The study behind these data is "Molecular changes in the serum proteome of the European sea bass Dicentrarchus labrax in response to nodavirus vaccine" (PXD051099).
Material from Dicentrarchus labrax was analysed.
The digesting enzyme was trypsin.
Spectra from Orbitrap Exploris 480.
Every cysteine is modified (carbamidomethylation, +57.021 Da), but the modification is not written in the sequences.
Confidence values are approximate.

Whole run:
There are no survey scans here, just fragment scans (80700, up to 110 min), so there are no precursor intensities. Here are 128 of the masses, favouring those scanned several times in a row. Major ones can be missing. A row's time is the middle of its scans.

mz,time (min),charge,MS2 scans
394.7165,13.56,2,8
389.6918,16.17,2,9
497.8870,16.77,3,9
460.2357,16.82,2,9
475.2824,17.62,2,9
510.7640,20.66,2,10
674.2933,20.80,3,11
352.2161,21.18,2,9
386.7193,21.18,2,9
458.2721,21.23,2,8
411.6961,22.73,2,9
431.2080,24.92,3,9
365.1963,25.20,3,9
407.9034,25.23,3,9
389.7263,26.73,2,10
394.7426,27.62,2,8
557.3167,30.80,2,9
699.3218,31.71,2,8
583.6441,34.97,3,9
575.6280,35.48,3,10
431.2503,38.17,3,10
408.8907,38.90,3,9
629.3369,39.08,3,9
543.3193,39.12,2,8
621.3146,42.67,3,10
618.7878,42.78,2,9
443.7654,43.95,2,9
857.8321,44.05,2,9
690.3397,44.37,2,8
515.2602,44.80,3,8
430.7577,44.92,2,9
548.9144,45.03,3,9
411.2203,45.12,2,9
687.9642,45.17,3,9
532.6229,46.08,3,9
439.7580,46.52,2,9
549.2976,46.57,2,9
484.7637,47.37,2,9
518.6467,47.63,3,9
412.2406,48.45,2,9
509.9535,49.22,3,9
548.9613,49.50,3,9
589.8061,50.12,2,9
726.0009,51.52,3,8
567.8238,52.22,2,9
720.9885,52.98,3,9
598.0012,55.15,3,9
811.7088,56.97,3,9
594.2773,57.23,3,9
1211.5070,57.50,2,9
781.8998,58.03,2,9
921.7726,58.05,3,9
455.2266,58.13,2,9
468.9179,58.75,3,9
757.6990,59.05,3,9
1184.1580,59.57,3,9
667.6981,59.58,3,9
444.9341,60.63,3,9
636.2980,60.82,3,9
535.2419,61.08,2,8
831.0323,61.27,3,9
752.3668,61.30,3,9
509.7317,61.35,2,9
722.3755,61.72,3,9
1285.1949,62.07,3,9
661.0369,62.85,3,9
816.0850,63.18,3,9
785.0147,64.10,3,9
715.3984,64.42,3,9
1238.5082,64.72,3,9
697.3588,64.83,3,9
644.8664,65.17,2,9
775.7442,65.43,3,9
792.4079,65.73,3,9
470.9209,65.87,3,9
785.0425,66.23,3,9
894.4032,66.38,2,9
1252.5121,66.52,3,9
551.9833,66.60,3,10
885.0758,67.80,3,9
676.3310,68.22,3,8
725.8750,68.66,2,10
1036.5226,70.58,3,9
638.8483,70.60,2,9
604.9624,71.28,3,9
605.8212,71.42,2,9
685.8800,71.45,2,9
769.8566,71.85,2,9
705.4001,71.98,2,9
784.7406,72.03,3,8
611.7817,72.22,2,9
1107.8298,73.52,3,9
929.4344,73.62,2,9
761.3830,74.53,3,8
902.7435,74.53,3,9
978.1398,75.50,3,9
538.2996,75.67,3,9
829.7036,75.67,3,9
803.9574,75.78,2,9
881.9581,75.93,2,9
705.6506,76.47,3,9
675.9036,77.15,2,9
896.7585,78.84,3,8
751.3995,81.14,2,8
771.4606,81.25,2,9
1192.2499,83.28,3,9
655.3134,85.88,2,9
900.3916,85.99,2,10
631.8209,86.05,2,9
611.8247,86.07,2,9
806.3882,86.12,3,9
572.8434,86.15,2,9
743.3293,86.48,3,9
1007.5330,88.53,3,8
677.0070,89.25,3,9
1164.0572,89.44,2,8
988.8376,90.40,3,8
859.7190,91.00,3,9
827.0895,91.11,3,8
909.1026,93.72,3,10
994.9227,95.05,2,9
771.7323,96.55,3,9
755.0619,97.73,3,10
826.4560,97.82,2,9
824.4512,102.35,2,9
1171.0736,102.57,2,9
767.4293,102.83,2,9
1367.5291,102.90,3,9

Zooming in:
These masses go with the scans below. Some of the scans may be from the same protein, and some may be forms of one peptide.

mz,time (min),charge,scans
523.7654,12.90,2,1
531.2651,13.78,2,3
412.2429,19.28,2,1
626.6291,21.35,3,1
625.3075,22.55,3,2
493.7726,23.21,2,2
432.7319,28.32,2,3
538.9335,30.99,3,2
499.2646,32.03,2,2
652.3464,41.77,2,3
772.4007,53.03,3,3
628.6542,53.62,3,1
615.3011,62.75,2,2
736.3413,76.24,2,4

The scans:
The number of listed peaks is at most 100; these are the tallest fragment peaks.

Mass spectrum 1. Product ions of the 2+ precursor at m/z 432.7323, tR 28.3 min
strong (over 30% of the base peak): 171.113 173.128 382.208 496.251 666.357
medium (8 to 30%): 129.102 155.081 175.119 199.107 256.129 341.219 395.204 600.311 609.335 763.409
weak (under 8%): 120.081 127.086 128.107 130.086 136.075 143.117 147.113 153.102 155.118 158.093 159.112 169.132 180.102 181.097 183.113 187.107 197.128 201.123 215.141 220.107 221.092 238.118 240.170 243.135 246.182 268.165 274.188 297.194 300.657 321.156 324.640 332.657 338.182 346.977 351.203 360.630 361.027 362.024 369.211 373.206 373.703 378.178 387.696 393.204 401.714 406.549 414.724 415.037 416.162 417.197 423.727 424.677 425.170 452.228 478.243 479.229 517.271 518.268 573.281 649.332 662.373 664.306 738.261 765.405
Proposed peptide: TPGITGYR
Certainty: 0.99
From: Fibronectin (fn1b, A0A8C4HY70)
Annotation:
y1: 175.119
y2: 338.182
y3: 395.204
y4: 496.251
y5: 609.335
y6: 666.357
y7: 763.409
y7(2+): 382.208
b2: 199.107
b3: 256.129
b4: 369.211
y1-17: 158.093
y2-17: 321.156
y3-17: 378.178
y4-18: 478.243
y4-17: 479.229
y6-17: 649.332
y7-18(2+): 373.206
b2-18: 181.097
b3-18: 238.118
b4-18: 351.203
a2: 171.113
a4: 341.219
parent-18(2+): 423.727
int. PG-28: 127.086
int. PG: 155.081
int. IT-18: 197.128
int. IT: 215.141
int. GY: 221.092
int. PGI: 268.165
Imm-Y: 136.075

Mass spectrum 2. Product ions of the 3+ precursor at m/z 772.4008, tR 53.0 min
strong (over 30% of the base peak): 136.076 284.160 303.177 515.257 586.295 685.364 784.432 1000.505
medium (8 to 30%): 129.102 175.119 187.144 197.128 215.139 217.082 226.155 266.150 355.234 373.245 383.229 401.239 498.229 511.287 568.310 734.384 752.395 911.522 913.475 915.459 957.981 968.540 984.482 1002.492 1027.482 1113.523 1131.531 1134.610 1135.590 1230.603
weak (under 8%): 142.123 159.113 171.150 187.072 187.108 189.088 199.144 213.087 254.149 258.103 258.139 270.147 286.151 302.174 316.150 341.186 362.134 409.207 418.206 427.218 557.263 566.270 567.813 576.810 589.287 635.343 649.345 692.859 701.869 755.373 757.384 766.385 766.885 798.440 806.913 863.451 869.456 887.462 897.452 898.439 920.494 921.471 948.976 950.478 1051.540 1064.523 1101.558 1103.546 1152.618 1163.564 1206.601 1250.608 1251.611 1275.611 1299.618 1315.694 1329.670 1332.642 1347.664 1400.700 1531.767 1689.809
Proposed peptide: ITSVPKN[Deamidated]GLGPSYSEVVAPDQR
Certainty: 0.98
From: Fibronectin (fn1b, A0A8C4HY70)
Annotation:
y1: 175.119
y2: 303.177
y3: 418.206
y4: 515.257
y5: 586.295
y6: 685.364
y7: 784.432
y8: 913.475
y9: 1000.505
y10: 1163.564
y11: 1250.608
y12: 1347.664
y16: 1689.809
y18(2+): 957.981
y21(2+): 1101.558
b2: 215.139
b3: 302.174
b4: 401.239
b8: 798.440
b9: 911.522
b10: 968.540
b12: 1152.618
b13: 1315.694
b14(2+): 701.869
b15: 1531.767
b15(2+): 766.385
y2-17: 286.151
y4-17: 498.229
y18-18(2+): 948.976
b2-18: 197.128
b3-18: 284.160
b4-18: 383.229
b12-18: 1134.610
b12-17: 1135.590
b12-18(2+): 567.813
b12-17(2+): 568.310
b13-18(2+): 649.345
b14-18(2+): 692.859
b15-18(2+): 757.384
b16-18(2+): 806.913
a2: 187.144
a4: 373.245
int. SV-28: 159.113
int. VV-28: 171.150
int. SV: 187.108
int. TS: 189.088
int. VV: 199.144
int. PD: 213.087
int. SE: 217.082
int. PK: 226.155
int. SEV: 316.150
int. PKN[Deamidated]GL: 511.287
Imm-Y: 136.076
b15(2+)+i: 766.885
y11+i: 1251.611

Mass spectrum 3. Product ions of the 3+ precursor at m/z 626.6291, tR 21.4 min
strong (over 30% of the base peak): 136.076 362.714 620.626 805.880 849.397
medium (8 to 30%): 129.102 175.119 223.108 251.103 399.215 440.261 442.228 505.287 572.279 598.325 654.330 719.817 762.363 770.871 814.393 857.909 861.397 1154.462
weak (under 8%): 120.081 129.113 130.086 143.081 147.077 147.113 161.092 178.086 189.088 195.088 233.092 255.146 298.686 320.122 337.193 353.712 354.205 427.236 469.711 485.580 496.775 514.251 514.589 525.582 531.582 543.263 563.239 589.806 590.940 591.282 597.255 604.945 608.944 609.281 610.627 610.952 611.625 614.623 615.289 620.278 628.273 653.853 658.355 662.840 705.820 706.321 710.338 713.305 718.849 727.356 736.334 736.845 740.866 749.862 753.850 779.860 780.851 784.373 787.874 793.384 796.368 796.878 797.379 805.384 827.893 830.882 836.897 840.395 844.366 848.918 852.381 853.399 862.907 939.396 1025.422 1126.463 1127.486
Proposed peptide: YSSSEEGEREQRPAPR
Certainty: 0.99
From: Fibronectin (fn1b, A0A8C4HY70)
Annotation:
y1: 175.119
y4: 440.261
y5(2+): 298.686
y6(2+): 362.714
y7(2+): 427.236
y8(2+): 505.287
y10(2+): 598.325
y11(2+): 662.840
y12(2+): 727.356
y13(2+): 770.871
y13(3+): 514.251
y14(2+): 814.393
y14(3+): 543.263
y15(2+): 857.909
y15(3+): 572.279
b2: 251.103
b9: 1025.422
b10: 1154.462
b12(2+): 719.817
b15(2+): 852.381
y2-17: 255.146
y6-17(2+): 354.205
y8-17(2+): 496.775
y10-17(2+): 589.806
y11-17(2+): 654.330
y12-17(2+): 718.849
y13-17(2+): 762.363
y14-18(2+): 805.384
y14-17(2+): 805.880
y15-17(2+): 849.397
b2-18: 233.092
b3-18: 320.122
a2: 223.108
a10: 1126.463
parent-18(3+): 620.626
Imm-R: 129.113
Imm-Y: 136.076
y13(3+)+i: 514.589

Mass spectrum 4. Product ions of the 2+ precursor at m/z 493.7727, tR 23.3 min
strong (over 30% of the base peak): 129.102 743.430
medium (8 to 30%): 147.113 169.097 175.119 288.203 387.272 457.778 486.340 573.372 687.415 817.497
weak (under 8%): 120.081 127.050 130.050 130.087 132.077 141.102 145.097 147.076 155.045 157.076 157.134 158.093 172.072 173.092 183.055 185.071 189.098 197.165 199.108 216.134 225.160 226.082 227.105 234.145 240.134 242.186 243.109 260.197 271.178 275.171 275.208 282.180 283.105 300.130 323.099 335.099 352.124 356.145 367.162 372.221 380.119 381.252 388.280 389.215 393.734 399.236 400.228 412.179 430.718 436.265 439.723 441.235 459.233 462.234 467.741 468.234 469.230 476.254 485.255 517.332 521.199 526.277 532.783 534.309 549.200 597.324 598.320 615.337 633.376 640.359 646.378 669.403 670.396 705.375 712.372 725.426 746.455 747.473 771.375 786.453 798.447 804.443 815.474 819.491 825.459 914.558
Proposed peptide: GNQNSVVLR
Certainty: 0.99
From: Fibronectin (fn1b, A0A8C4HY70)
Annotation:
y1: 175.119
y2: 288.203
y3: 387.272
y4: 486.340
y5: 573.372
y6: 687.415
y7: 815.474
b2: 172.072
b3: 300.130
y1-17: 158.093
y2-17: 271.178
y6-18: 669.403
y7-17: 798.447
y7-18(2+): 399.236
b2-17: 155.045
b3-17: 283.105
parent-17(2+): 485.255
Probable co-eluting peptide: APAIVCVKK (2+), giving y1 147.113, b2 169.097, b3 240.134, y2 275.208, y4 534.309, y5 633.376, y6 746.455, y7 817.497

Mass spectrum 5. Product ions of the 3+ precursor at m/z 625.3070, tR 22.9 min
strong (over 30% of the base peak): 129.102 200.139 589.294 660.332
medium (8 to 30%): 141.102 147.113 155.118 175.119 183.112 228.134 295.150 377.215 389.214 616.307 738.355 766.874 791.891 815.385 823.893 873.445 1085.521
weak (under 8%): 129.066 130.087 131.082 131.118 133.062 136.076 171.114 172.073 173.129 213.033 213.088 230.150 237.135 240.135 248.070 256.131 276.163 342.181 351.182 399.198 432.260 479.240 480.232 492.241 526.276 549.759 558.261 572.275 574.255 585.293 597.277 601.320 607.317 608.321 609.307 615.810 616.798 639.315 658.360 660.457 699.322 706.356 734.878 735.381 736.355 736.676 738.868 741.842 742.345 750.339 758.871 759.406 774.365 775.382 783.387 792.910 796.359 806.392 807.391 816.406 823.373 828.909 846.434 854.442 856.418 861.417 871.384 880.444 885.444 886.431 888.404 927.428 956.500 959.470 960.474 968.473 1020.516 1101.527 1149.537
Proposed peptide: NINGPTKEM[Oxidation]NVAPDTTR
Certainty: 0.99
From: Fibronectin (fn1b, A0A8C4HY70)
Annotation:
y1: 175.119
y2: 276.163
y3: 377.215
y4: 492.241
y5: 589.294
y5(2+): 295.150
y6: 660.332
y7: 759.406
y8: 873.445
y10: 1149.537
y11(2+): 639.315
y13(2+): 738.355
y14(2+): 766.874
y15(2+): 823.893
y16(2+): 880.444
b2: 228.134
b3: 342.181
b4: 399.198
b8: 854.442
b10(2+): 558.261
y5-17: 572.275
y8-17: 856.418
y10-64: 1085.521
y11-64(2+): 607.317
y14-64(2+): 734.878
y15-64(2+): 791.891
y15-17(2+): 815.385
a2: 200.139
int. VA: 171.114
int. NG: 172.073
int. PD: 213.088
int. TK: 230.150
int. GPT: 256.131
y14-64(2+)+i: 735.381

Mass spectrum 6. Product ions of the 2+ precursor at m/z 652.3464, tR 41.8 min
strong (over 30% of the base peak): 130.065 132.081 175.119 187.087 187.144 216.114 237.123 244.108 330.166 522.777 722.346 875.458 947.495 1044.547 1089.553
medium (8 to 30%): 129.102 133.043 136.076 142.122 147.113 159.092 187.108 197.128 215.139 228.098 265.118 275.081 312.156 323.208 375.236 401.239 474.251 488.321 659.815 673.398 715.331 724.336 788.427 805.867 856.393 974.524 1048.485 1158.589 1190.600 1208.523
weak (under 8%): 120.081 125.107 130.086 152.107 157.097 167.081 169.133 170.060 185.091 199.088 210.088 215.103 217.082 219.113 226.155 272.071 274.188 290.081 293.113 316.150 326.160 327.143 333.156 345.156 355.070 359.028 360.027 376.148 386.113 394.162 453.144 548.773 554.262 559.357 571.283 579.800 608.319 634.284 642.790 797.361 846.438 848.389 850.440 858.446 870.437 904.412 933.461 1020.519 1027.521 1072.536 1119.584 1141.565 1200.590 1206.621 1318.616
Proposed peptide: LTDVSDNAITVR
Certainty: 0.99
From: Fibronectin (fn1b, A0A8C4HY70)
Annotation:
y1: 175.119
y2: 274.188
y3: 375.236
y4: 488.321
y5: 559.357
y6: 673.398
y7: 788.427
y8: 875.458
y9: 974.524
y10: 1089.553
y11: 1190.600
b2: 215.139
b3: 330.166
y10-17: 1072.536
b2-18: 197.128
b3-18: 312.156
a2: 187.144
int. TDV: 316.150
Probable co-eluting peptide: GWTYECNPPKAPSYER (3+), giving b2 244.108, b3 345.156, y6 722.346, y7 850.440, y8 947.495, y9 1044.547, y10 1158.589, y11 1318.616

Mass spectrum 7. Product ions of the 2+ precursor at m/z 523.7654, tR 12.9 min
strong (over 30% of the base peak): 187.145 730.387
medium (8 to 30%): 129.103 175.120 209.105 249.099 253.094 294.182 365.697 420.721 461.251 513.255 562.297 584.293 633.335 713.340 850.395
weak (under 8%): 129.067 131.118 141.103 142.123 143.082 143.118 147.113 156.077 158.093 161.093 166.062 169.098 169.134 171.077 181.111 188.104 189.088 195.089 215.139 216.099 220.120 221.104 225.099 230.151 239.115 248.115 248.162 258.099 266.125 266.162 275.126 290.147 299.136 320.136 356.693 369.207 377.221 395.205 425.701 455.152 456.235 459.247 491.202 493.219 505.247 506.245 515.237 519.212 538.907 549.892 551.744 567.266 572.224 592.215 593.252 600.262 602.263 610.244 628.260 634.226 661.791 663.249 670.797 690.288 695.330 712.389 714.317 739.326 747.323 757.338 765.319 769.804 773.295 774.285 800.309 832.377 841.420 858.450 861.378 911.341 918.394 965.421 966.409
Proposed peptide: TSQPATGTQR
Certainty: 0.99
From: Fibronectin (fn1b, A0A8C4HY70)
Annotation:
y1: 175.120
y4: 461.251
y5: 562.297
y6: 633.335
y7: 730.387
y7(2+): 365.697
y8: 858.450
b2: 189.088
y1-17: 158.093
y7-18(2+): 356.693
y8-17: 841.420
y8-18(2+): 420.721
b2-18: 171.077
b3-18: 299.136
a2: 161.093

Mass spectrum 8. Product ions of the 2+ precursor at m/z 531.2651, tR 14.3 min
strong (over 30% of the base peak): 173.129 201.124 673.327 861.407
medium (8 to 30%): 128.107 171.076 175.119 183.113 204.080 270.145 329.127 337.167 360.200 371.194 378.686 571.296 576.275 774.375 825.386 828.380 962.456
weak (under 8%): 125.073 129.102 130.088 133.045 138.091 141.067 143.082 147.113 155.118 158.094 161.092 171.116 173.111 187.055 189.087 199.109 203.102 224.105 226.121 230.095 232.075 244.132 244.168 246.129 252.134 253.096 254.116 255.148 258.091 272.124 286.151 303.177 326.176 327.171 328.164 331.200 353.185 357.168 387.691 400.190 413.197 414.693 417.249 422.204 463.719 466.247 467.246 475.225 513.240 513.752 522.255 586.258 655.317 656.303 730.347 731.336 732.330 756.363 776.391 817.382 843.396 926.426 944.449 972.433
Proposed peptide: VTSTPTN[Deamidated]GQR
Certainty: 0.99
From: Fibronectin (fn1b, A0A8C4HY70)
Annotation:
y1: 175.119
y2: 303.177
y3: 360.200
y4: 475.225
y5: 576.275
y6: 673.327
y6(2+): 337.167
y7: 774.375
y7(2+): 387.691
y8: 861.407
y9: 962.456
b2: 201.124
y1-17: 158.094
y2-17: 286.151
y6-18: 655.317
y6-17: 656.303
y6-18(2+): 328.164
y7-18: 756.363
y7-18(2+): 378.686
y8-18: 843.396
y8-18(2+): 422.204
y9-18: 944.449
b2-18: 183.113
b3-18: 270.145
b4-18: 371.194
a2: 173.129
parent-18(2+): 522.255
int. TS-28: 161.092
int. TS-18: 171.076
int. TS: 189.087
int. TP: 199.109

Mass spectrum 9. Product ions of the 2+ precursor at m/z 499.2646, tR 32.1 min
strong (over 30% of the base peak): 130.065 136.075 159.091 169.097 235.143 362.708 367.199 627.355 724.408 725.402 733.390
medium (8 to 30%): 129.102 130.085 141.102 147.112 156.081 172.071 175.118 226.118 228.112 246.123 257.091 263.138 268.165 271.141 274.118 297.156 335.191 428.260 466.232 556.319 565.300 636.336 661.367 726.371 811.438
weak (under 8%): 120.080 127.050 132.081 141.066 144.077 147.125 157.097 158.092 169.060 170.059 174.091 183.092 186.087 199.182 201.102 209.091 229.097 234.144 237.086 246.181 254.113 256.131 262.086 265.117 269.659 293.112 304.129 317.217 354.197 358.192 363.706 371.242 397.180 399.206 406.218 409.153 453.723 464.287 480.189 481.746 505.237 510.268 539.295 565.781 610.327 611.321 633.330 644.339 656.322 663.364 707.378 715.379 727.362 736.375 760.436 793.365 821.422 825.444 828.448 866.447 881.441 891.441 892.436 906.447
Proposed peptide: WSPAQGPVR
Certainty: 0.99
From: Fibronectin (fn1b, A0A8C4HY70)
Annotation:
y1: 175.118
y3: 371.242
y4: 428.260
y5: 556.319
y6: 627.355
y7: 724.408
y7(2+): 362.708
y8: 811.438
b2: 274.118
y1-17: 158.092
y5-17: 539.295
y6-17: 610.327
y7-17: 707.378
y7-17(2+): 354.197
a2: 246.123
int. SPA: 256.131
int. PAQ: 297.156
Imm-W: 159.091
Probable co-eluting peptide: NGVNM[Oxidation]FAVK (2+), giving y1 147.112, b2 172.071, y2 246.181, b3 271.141, y3 317.217, y4 464.287, y5 611.321

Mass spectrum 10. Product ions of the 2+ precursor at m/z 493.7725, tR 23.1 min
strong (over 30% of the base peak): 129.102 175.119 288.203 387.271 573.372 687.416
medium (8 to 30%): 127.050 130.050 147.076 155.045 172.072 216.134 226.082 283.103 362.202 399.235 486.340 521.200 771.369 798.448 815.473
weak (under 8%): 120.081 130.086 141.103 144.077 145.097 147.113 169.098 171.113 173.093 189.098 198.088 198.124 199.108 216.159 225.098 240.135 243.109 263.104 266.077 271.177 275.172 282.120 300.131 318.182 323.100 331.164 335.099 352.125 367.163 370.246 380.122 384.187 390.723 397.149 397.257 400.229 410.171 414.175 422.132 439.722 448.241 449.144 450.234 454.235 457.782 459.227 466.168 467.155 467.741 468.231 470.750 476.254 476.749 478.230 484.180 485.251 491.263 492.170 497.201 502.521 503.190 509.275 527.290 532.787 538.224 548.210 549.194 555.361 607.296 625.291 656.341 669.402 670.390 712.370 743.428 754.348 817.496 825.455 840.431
The same precursor as scan 4 and at about the same time. Shared peaks include scan 4's b3, y1, y2, y3, y4, y5, y6 and y7.
Proposed peptide: GNQNSVVLR
Certainty: 0.99
From: Fibronectin (fn1b, A0A8C4HY70)
Annotation:
y1: 175.119
y2: 288.203
y3: 387.271
y4: 486.340
y5: 573.372
y6: 687.416
y7: 815.473
b2: 172.072
b3: 300.131
b4: 414.175
y2-17: 271.177
y3-17: 370.246
y5-18: 555.361
y6-18: 669.402
y6-17: 670.390
y7-17: 798.448
y7-18(2+): 399.235
b2-17: 155.045
b3-18: 282.120
b3-17: 283.103
b4-17: 397.149
b5-17: 484.180
a2: 144.077
int. NQ: 243.109
Probable co-eluting peptide: SKDFFSKQ (2+), giving y1 147.076, b2 216.134, y2 275.172, b3 331.164, y3 362.202, b4 478.230, y4 509.275, y5 656.341, y6 771.369, b7 840.431

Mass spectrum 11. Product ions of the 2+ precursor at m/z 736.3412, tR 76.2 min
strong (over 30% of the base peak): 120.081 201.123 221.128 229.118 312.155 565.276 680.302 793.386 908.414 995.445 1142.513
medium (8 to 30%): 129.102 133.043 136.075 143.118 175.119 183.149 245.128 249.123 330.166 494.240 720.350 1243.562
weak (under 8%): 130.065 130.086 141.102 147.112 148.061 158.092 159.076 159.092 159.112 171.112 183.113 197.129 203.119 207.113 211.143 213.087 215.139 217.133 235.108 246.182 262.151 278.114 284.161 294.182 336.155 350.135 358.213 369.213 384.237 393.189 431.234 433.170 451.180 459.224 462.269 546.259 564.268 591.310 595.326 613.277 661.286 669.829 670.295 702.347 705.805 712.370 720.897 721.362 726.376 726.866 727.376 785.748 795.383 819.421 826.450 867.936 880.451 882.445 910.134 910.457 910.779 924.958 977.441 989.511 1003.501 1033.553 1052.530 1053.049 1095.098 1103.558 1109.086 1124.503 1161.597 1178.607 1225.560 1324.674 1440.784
Proposed peptide: DLTFSDIDATSMR
Certainty: 0.98
From: Fibronectin (fn1b, A0A8C4HY70)
Annotation:
y1: 175.119
y3: 393.189
y4: 494.240
y5: 565.276
y6: 680.302
y7: 793.386
y8: 908.414
y9: 995.445
y10: 1142.513
y11: 1243.562
b2: 229.118
b3: 330.166
b5: 564.268
y1-17: 158.092
y9-18: 977.441
y10-18: 1124.503
y11-18: 1225.560
y11-18(2+): 613.277
b3-18: 312.155
b4-18: 459.224
b5-18: 546.259
b6-18: 661.286
a2: 201.123
int. LT-18: 197.129
int. FS-28: 207.113
int. LT: 215.139
int. TF-28: 221.128
int. FS: 235.108
int. TF: 249.123
int. TFS: 336.155
int. FSD: 350.135
int. TFSD: 451.180
Imm-F: 120.081

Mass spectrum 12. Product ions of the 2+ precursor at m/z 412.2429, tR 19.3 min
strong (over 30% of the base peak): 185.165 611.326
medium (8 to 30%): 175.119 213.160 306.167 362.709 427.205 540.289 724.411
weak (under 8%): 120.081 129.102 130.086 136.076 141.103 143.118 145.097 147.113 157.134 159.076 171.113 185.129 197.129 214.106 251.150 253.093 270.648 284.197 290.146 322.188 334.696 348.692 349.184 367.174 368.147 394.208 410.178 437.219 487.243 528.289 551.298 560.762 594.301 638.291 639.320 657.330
Proposed peptide: VIALHDR
Certainty: 0.99
From: Fibronectin (fn1b, A0A8C4HY70)
Annotation:
y1: 175.119
y2: 290.146
y3: 427.205
y4: 540.289
y4(2+): 270.648
y5: 611.326
y5(2+): 306.167
y6: 724.411
y6(2+): 362.709
b2: 213.160
b3: 284.197
y3-17: 410.178
y5-17: 594.301
a2: 185.165
int. IA-28: 157.134
int. IA: 185.129
int. LH: 251.150
int. HD: 253.093
int. ALH: 322.188

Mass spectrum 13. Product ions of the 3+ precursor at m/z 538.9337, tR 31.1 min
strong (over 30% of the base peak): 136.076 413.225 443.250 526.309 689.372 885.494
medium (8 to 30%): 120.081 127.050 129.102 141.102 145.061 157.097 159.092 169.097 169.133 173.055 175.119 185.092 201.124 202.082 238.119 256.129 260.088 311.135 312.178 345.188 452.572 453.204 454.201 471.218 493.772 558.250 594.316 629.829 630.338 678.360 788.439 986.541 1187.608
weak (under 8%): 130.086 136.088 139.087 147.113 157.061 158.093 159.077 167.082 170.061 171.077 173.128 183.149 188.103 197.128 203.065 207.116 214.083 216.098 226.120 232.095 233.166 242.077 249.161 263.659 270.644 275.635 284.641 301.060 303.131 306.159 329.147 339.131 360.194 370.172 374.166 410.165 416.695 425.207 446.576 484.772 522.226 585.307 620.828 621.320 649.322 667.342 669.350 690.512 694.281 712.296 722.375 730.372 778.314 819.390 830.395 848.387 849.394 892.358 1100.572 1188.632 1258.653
Proposed peptide: GDSPASNTPVYITHR
Certainty: 0.99
From: Fibronectin (fn1b, A0A8C4HY70)
Annotation:
y1: 175.119
y2: 312.178
y3: 413.225
y3(2+): 207.116
y4: 526.309
y4(2+): 263.659
y5: 689.372
y5(2+): 345.188
y6: 788.439
y7: 885.494
y7(2+): 443.250
y8: 986.541
y8(2+): 493.772
y9: 1100.572
y10: 1187.608
y10(2+): 594.316
y11: 1258.653
y11(2+): 629.829
y12(2+): 678.360
y12(3+): 452.572
b2: 173.055
b3: 260.088
y1-17: 158.093
y8-18(2+): 484.772
y10-18(2+): 585.307
y11-18(2+): 620.828
y11-17(2+): 621.320
y12-18(2+): 669.350
b3-18: 242.077
b4-18: 339.131
b5-18: 410.165
b8-18: 712.296
a2: 145.061
a3: 232.095
int. PA-28: 141.102
int. SP-28: 157.097
int. AS: 159.077
int. SP-18: 167.082
int. PA: 169.097
int. PV-28: 169.133
int. SP: 185.092
int. NT-28: 188.103
int. PV: 197.128
int. SN: 202.082
int. DS: 203.065
int. NT: 216.098
int. SPA-18: 238.119
int. SPA: 256.129
int. SNT: 303.131
int. PVY: 360.194
int. PASN: 370.172
int. ASNT: 374.166
int. PASNT: 471.218
Imm-Y: 136.076

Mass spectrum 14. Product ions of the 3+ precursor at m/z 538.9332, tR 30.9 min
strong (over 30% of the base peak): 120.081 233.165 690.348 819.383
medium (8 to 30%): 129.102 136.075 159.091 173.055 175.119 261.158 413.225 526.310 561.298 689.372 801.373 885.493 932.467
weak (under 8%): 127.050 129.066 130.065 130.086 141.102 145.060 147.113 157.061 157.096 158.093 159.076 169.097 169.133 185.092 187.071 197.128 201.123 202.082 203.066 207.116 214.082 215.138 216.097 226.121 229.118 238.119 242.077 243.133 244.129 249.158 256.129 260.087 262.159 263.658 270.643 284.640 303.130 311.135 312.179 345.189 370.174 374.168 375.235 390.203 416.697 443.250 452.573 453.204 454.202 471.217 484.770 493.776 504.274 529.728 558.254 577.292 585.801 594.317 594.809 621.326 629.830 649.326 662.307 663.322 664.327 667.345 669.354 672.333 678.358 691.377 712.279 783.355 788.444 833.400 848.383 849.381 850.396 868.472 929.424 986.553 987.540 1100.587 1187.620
The same precursor as scan 13 and at about the same time. Recurring here: scan 13's y8, y8(2+), y9, y10, y10(2+), y11(2+), y12(2+) and y12(3+).
Proposed peptide: GDSPASNTPVYITHR
Certainty: 0.99
From: Fibronectin (fn1b, A0A8C4HY70)
Annotation:
y1: 175.119
y2: 312.179
y3: 413.225
y3(2+): 207.116
y4: 526.310
y4(2+): 263.658
y5: 689.372
y5(2+): 345.189
y6: 788.444
y7: 885.493
y7(2+): 443.250
y8: 986.553
y8(2+): 493.776
y9: 1100.587
y10: 1187.620
y10(2+): 594.317
y11(2+): 629.830
y12(2+): 678.358
y12(3+): 452.573
b2: 173.055
b3: 260.087
y1-17: 158.093
y7-17: 868.472
y8-18(2+): 484.770
y10-17(2+): 585.801
y11-17(2+): 621.326
y12-18(2+): 669.354
b3-18: 242.077
b8-18: 712.279
a2: 145.060
int. SPA-18: 238.119
int. SPA: 256.129
int. SNT: 303.130
int. PASN: 370.174
int. ASNT: 374.168
int. PASNT: 471.217
Imm-Y: 136.075

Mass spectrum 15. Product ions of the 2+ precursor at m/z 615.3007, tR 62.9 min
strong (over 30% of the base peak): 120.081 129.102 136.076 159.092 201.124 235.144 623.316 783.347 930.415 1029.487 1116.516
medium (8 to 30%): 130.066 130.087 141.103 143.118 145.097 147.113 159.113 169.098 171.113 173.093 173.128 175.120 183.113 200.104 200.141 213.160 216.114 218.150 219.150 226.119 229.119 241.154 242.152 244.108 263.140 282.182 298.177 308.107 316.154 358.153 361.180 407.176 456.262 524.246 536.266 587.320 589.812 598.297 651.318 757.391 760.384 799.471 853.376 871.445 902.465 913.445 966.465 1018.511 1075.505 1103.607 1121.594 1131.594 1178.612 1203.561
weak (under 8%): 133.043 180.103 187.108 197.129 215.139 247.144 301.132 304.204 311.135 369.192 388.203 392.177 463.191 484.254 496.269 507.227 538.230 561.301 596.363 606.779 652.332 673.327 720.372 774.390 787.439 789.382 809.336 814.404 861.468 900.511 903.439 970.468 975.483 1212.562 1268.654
Proposed peptide: ISVFCVYGER
Certainty: 0.99
From: Fibronectin (fn1b, A0A8C4HY70)
Annotation:
y1: 175.120
y3: 361.180
y4: 524.246
y5: 623.316
y6: 783.347
y6(2+): 392.177
y7: 930.415
y8: 1029.487
y9: 1116.516
b2: 201.124
b2-18: 183.113
b3-18: 282.182
a2: 173.128
int. VFC: 407.176
Imm-F: 120.081
Imm-C(cam): 133.043
Imm-Y: 136.076

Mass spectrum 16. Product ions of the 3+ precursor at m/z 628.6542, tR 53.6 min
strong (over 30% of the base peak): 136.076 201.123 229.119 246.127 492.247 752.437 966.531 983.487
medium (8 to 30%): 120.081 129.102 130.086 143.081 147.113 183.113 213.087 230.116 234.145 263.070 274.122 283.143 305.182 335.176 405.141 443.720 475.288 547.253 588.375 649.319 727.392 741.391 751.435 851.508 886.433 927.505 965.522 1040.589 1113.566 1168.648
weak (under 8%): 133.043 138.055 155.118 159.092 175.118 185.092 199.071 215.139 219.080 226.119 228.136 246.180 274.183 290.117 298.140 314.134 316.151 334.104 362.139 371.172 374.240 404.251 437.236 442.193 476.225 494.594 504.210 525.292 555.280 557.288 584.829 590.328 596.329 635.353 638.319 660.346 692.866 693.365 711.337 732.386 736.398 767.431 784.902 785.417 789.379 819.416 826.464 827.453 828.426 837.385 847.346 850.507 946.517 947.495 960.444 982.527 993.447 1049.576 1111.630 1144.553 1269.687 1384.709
Proposed peptide: VESSPDTGALTVHWVASK
Certainty: 0.99
From: Fibronectin (fn1b, A0A8C4HY70)
Annotation:
y1: 147.113
y2: 234.145
y3: 305.182
y4: 404.251
y5: 590.328
y6: 727.392
y7: 826.464
y8: 927.505
y9: 1040.589
y10: 1111.630
y11: 1168.648
y11(2+): 584.829
y12: 1269.687
y12(2+): 635.353
y13: 1384.709
y13(2+): 692.866
y14(2+): 741.391
y15(2+): 784.902
y16(2+): 828.426
b2: 229.119
b3: 316.151
y1-18: 129.102
y1-17: 130.086
y14-18(2+): 732.386
y16-18(2+): 819.416
b3-18: 298.140
a2: 201.123
int. TGA: 230.116
int. PDT: 314.134
int. PDTGA: 442.193
int. PDTGAL: 555.280
Imm-W: 159.092
y13(2+)+i: 693.365
Probable co-eluting peptide: AAM[Oxidation]DVYLTQVK (2+), giving b2 143.081, y2 246.180, b3 290.117, y3 374.240, y4 475.288, b5 504.210, y5 588.375, y6 751.435, y7 850.507

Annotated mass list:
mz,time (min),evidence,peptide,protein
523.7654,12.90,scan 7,TSQPATGTQR,fn1b
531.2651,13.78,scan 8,VTSTPTN[Deamidated]GQR,fn1b
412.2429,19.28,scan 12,VIALHDR,fn1b
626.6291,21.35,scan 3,YSSSEEGEREQRPAPR,fn1b
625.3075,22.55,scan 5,NINGPTKEM[Oxidation]NVAPDTTR,fn1b
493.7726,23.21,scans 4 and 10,GNQNSVVLR,fn1b
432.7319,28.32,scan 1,TPGITGYR,fn1b
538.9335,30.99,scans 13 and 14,GDSPASNTPVYITHR,fn1b
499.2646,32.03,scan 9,WSPAQGPVR,fn1b
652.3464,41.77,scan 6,LTDVSDNAITVR,fn1b
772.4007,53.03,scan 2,ITSVPKN[Deamidated]GLGPSYSEVVAPDQR,fn1b
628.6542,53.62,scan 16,VESSPDTGALTVHWVASK,fn1b
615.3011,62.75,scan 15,ISVFCVYGER,fn1b
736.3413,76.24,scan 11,DLTFSDIDATSMR,fn1b

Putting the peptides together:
- Scans 1, 2, 3, 4, 5, 6, 7, 8, 9, 10, 11, 12, 13, 14, 15 and 16: 14 peptides of Fibronectin (fn1b, A0A8C4HY70). These scans cover residues 1171-1206, 1328-1347, 1515-1529, 1540-1560, 1564-1585, 1628-1640, 1657-1681, 1693-1699 and 1751-1767 of its 2368 residues.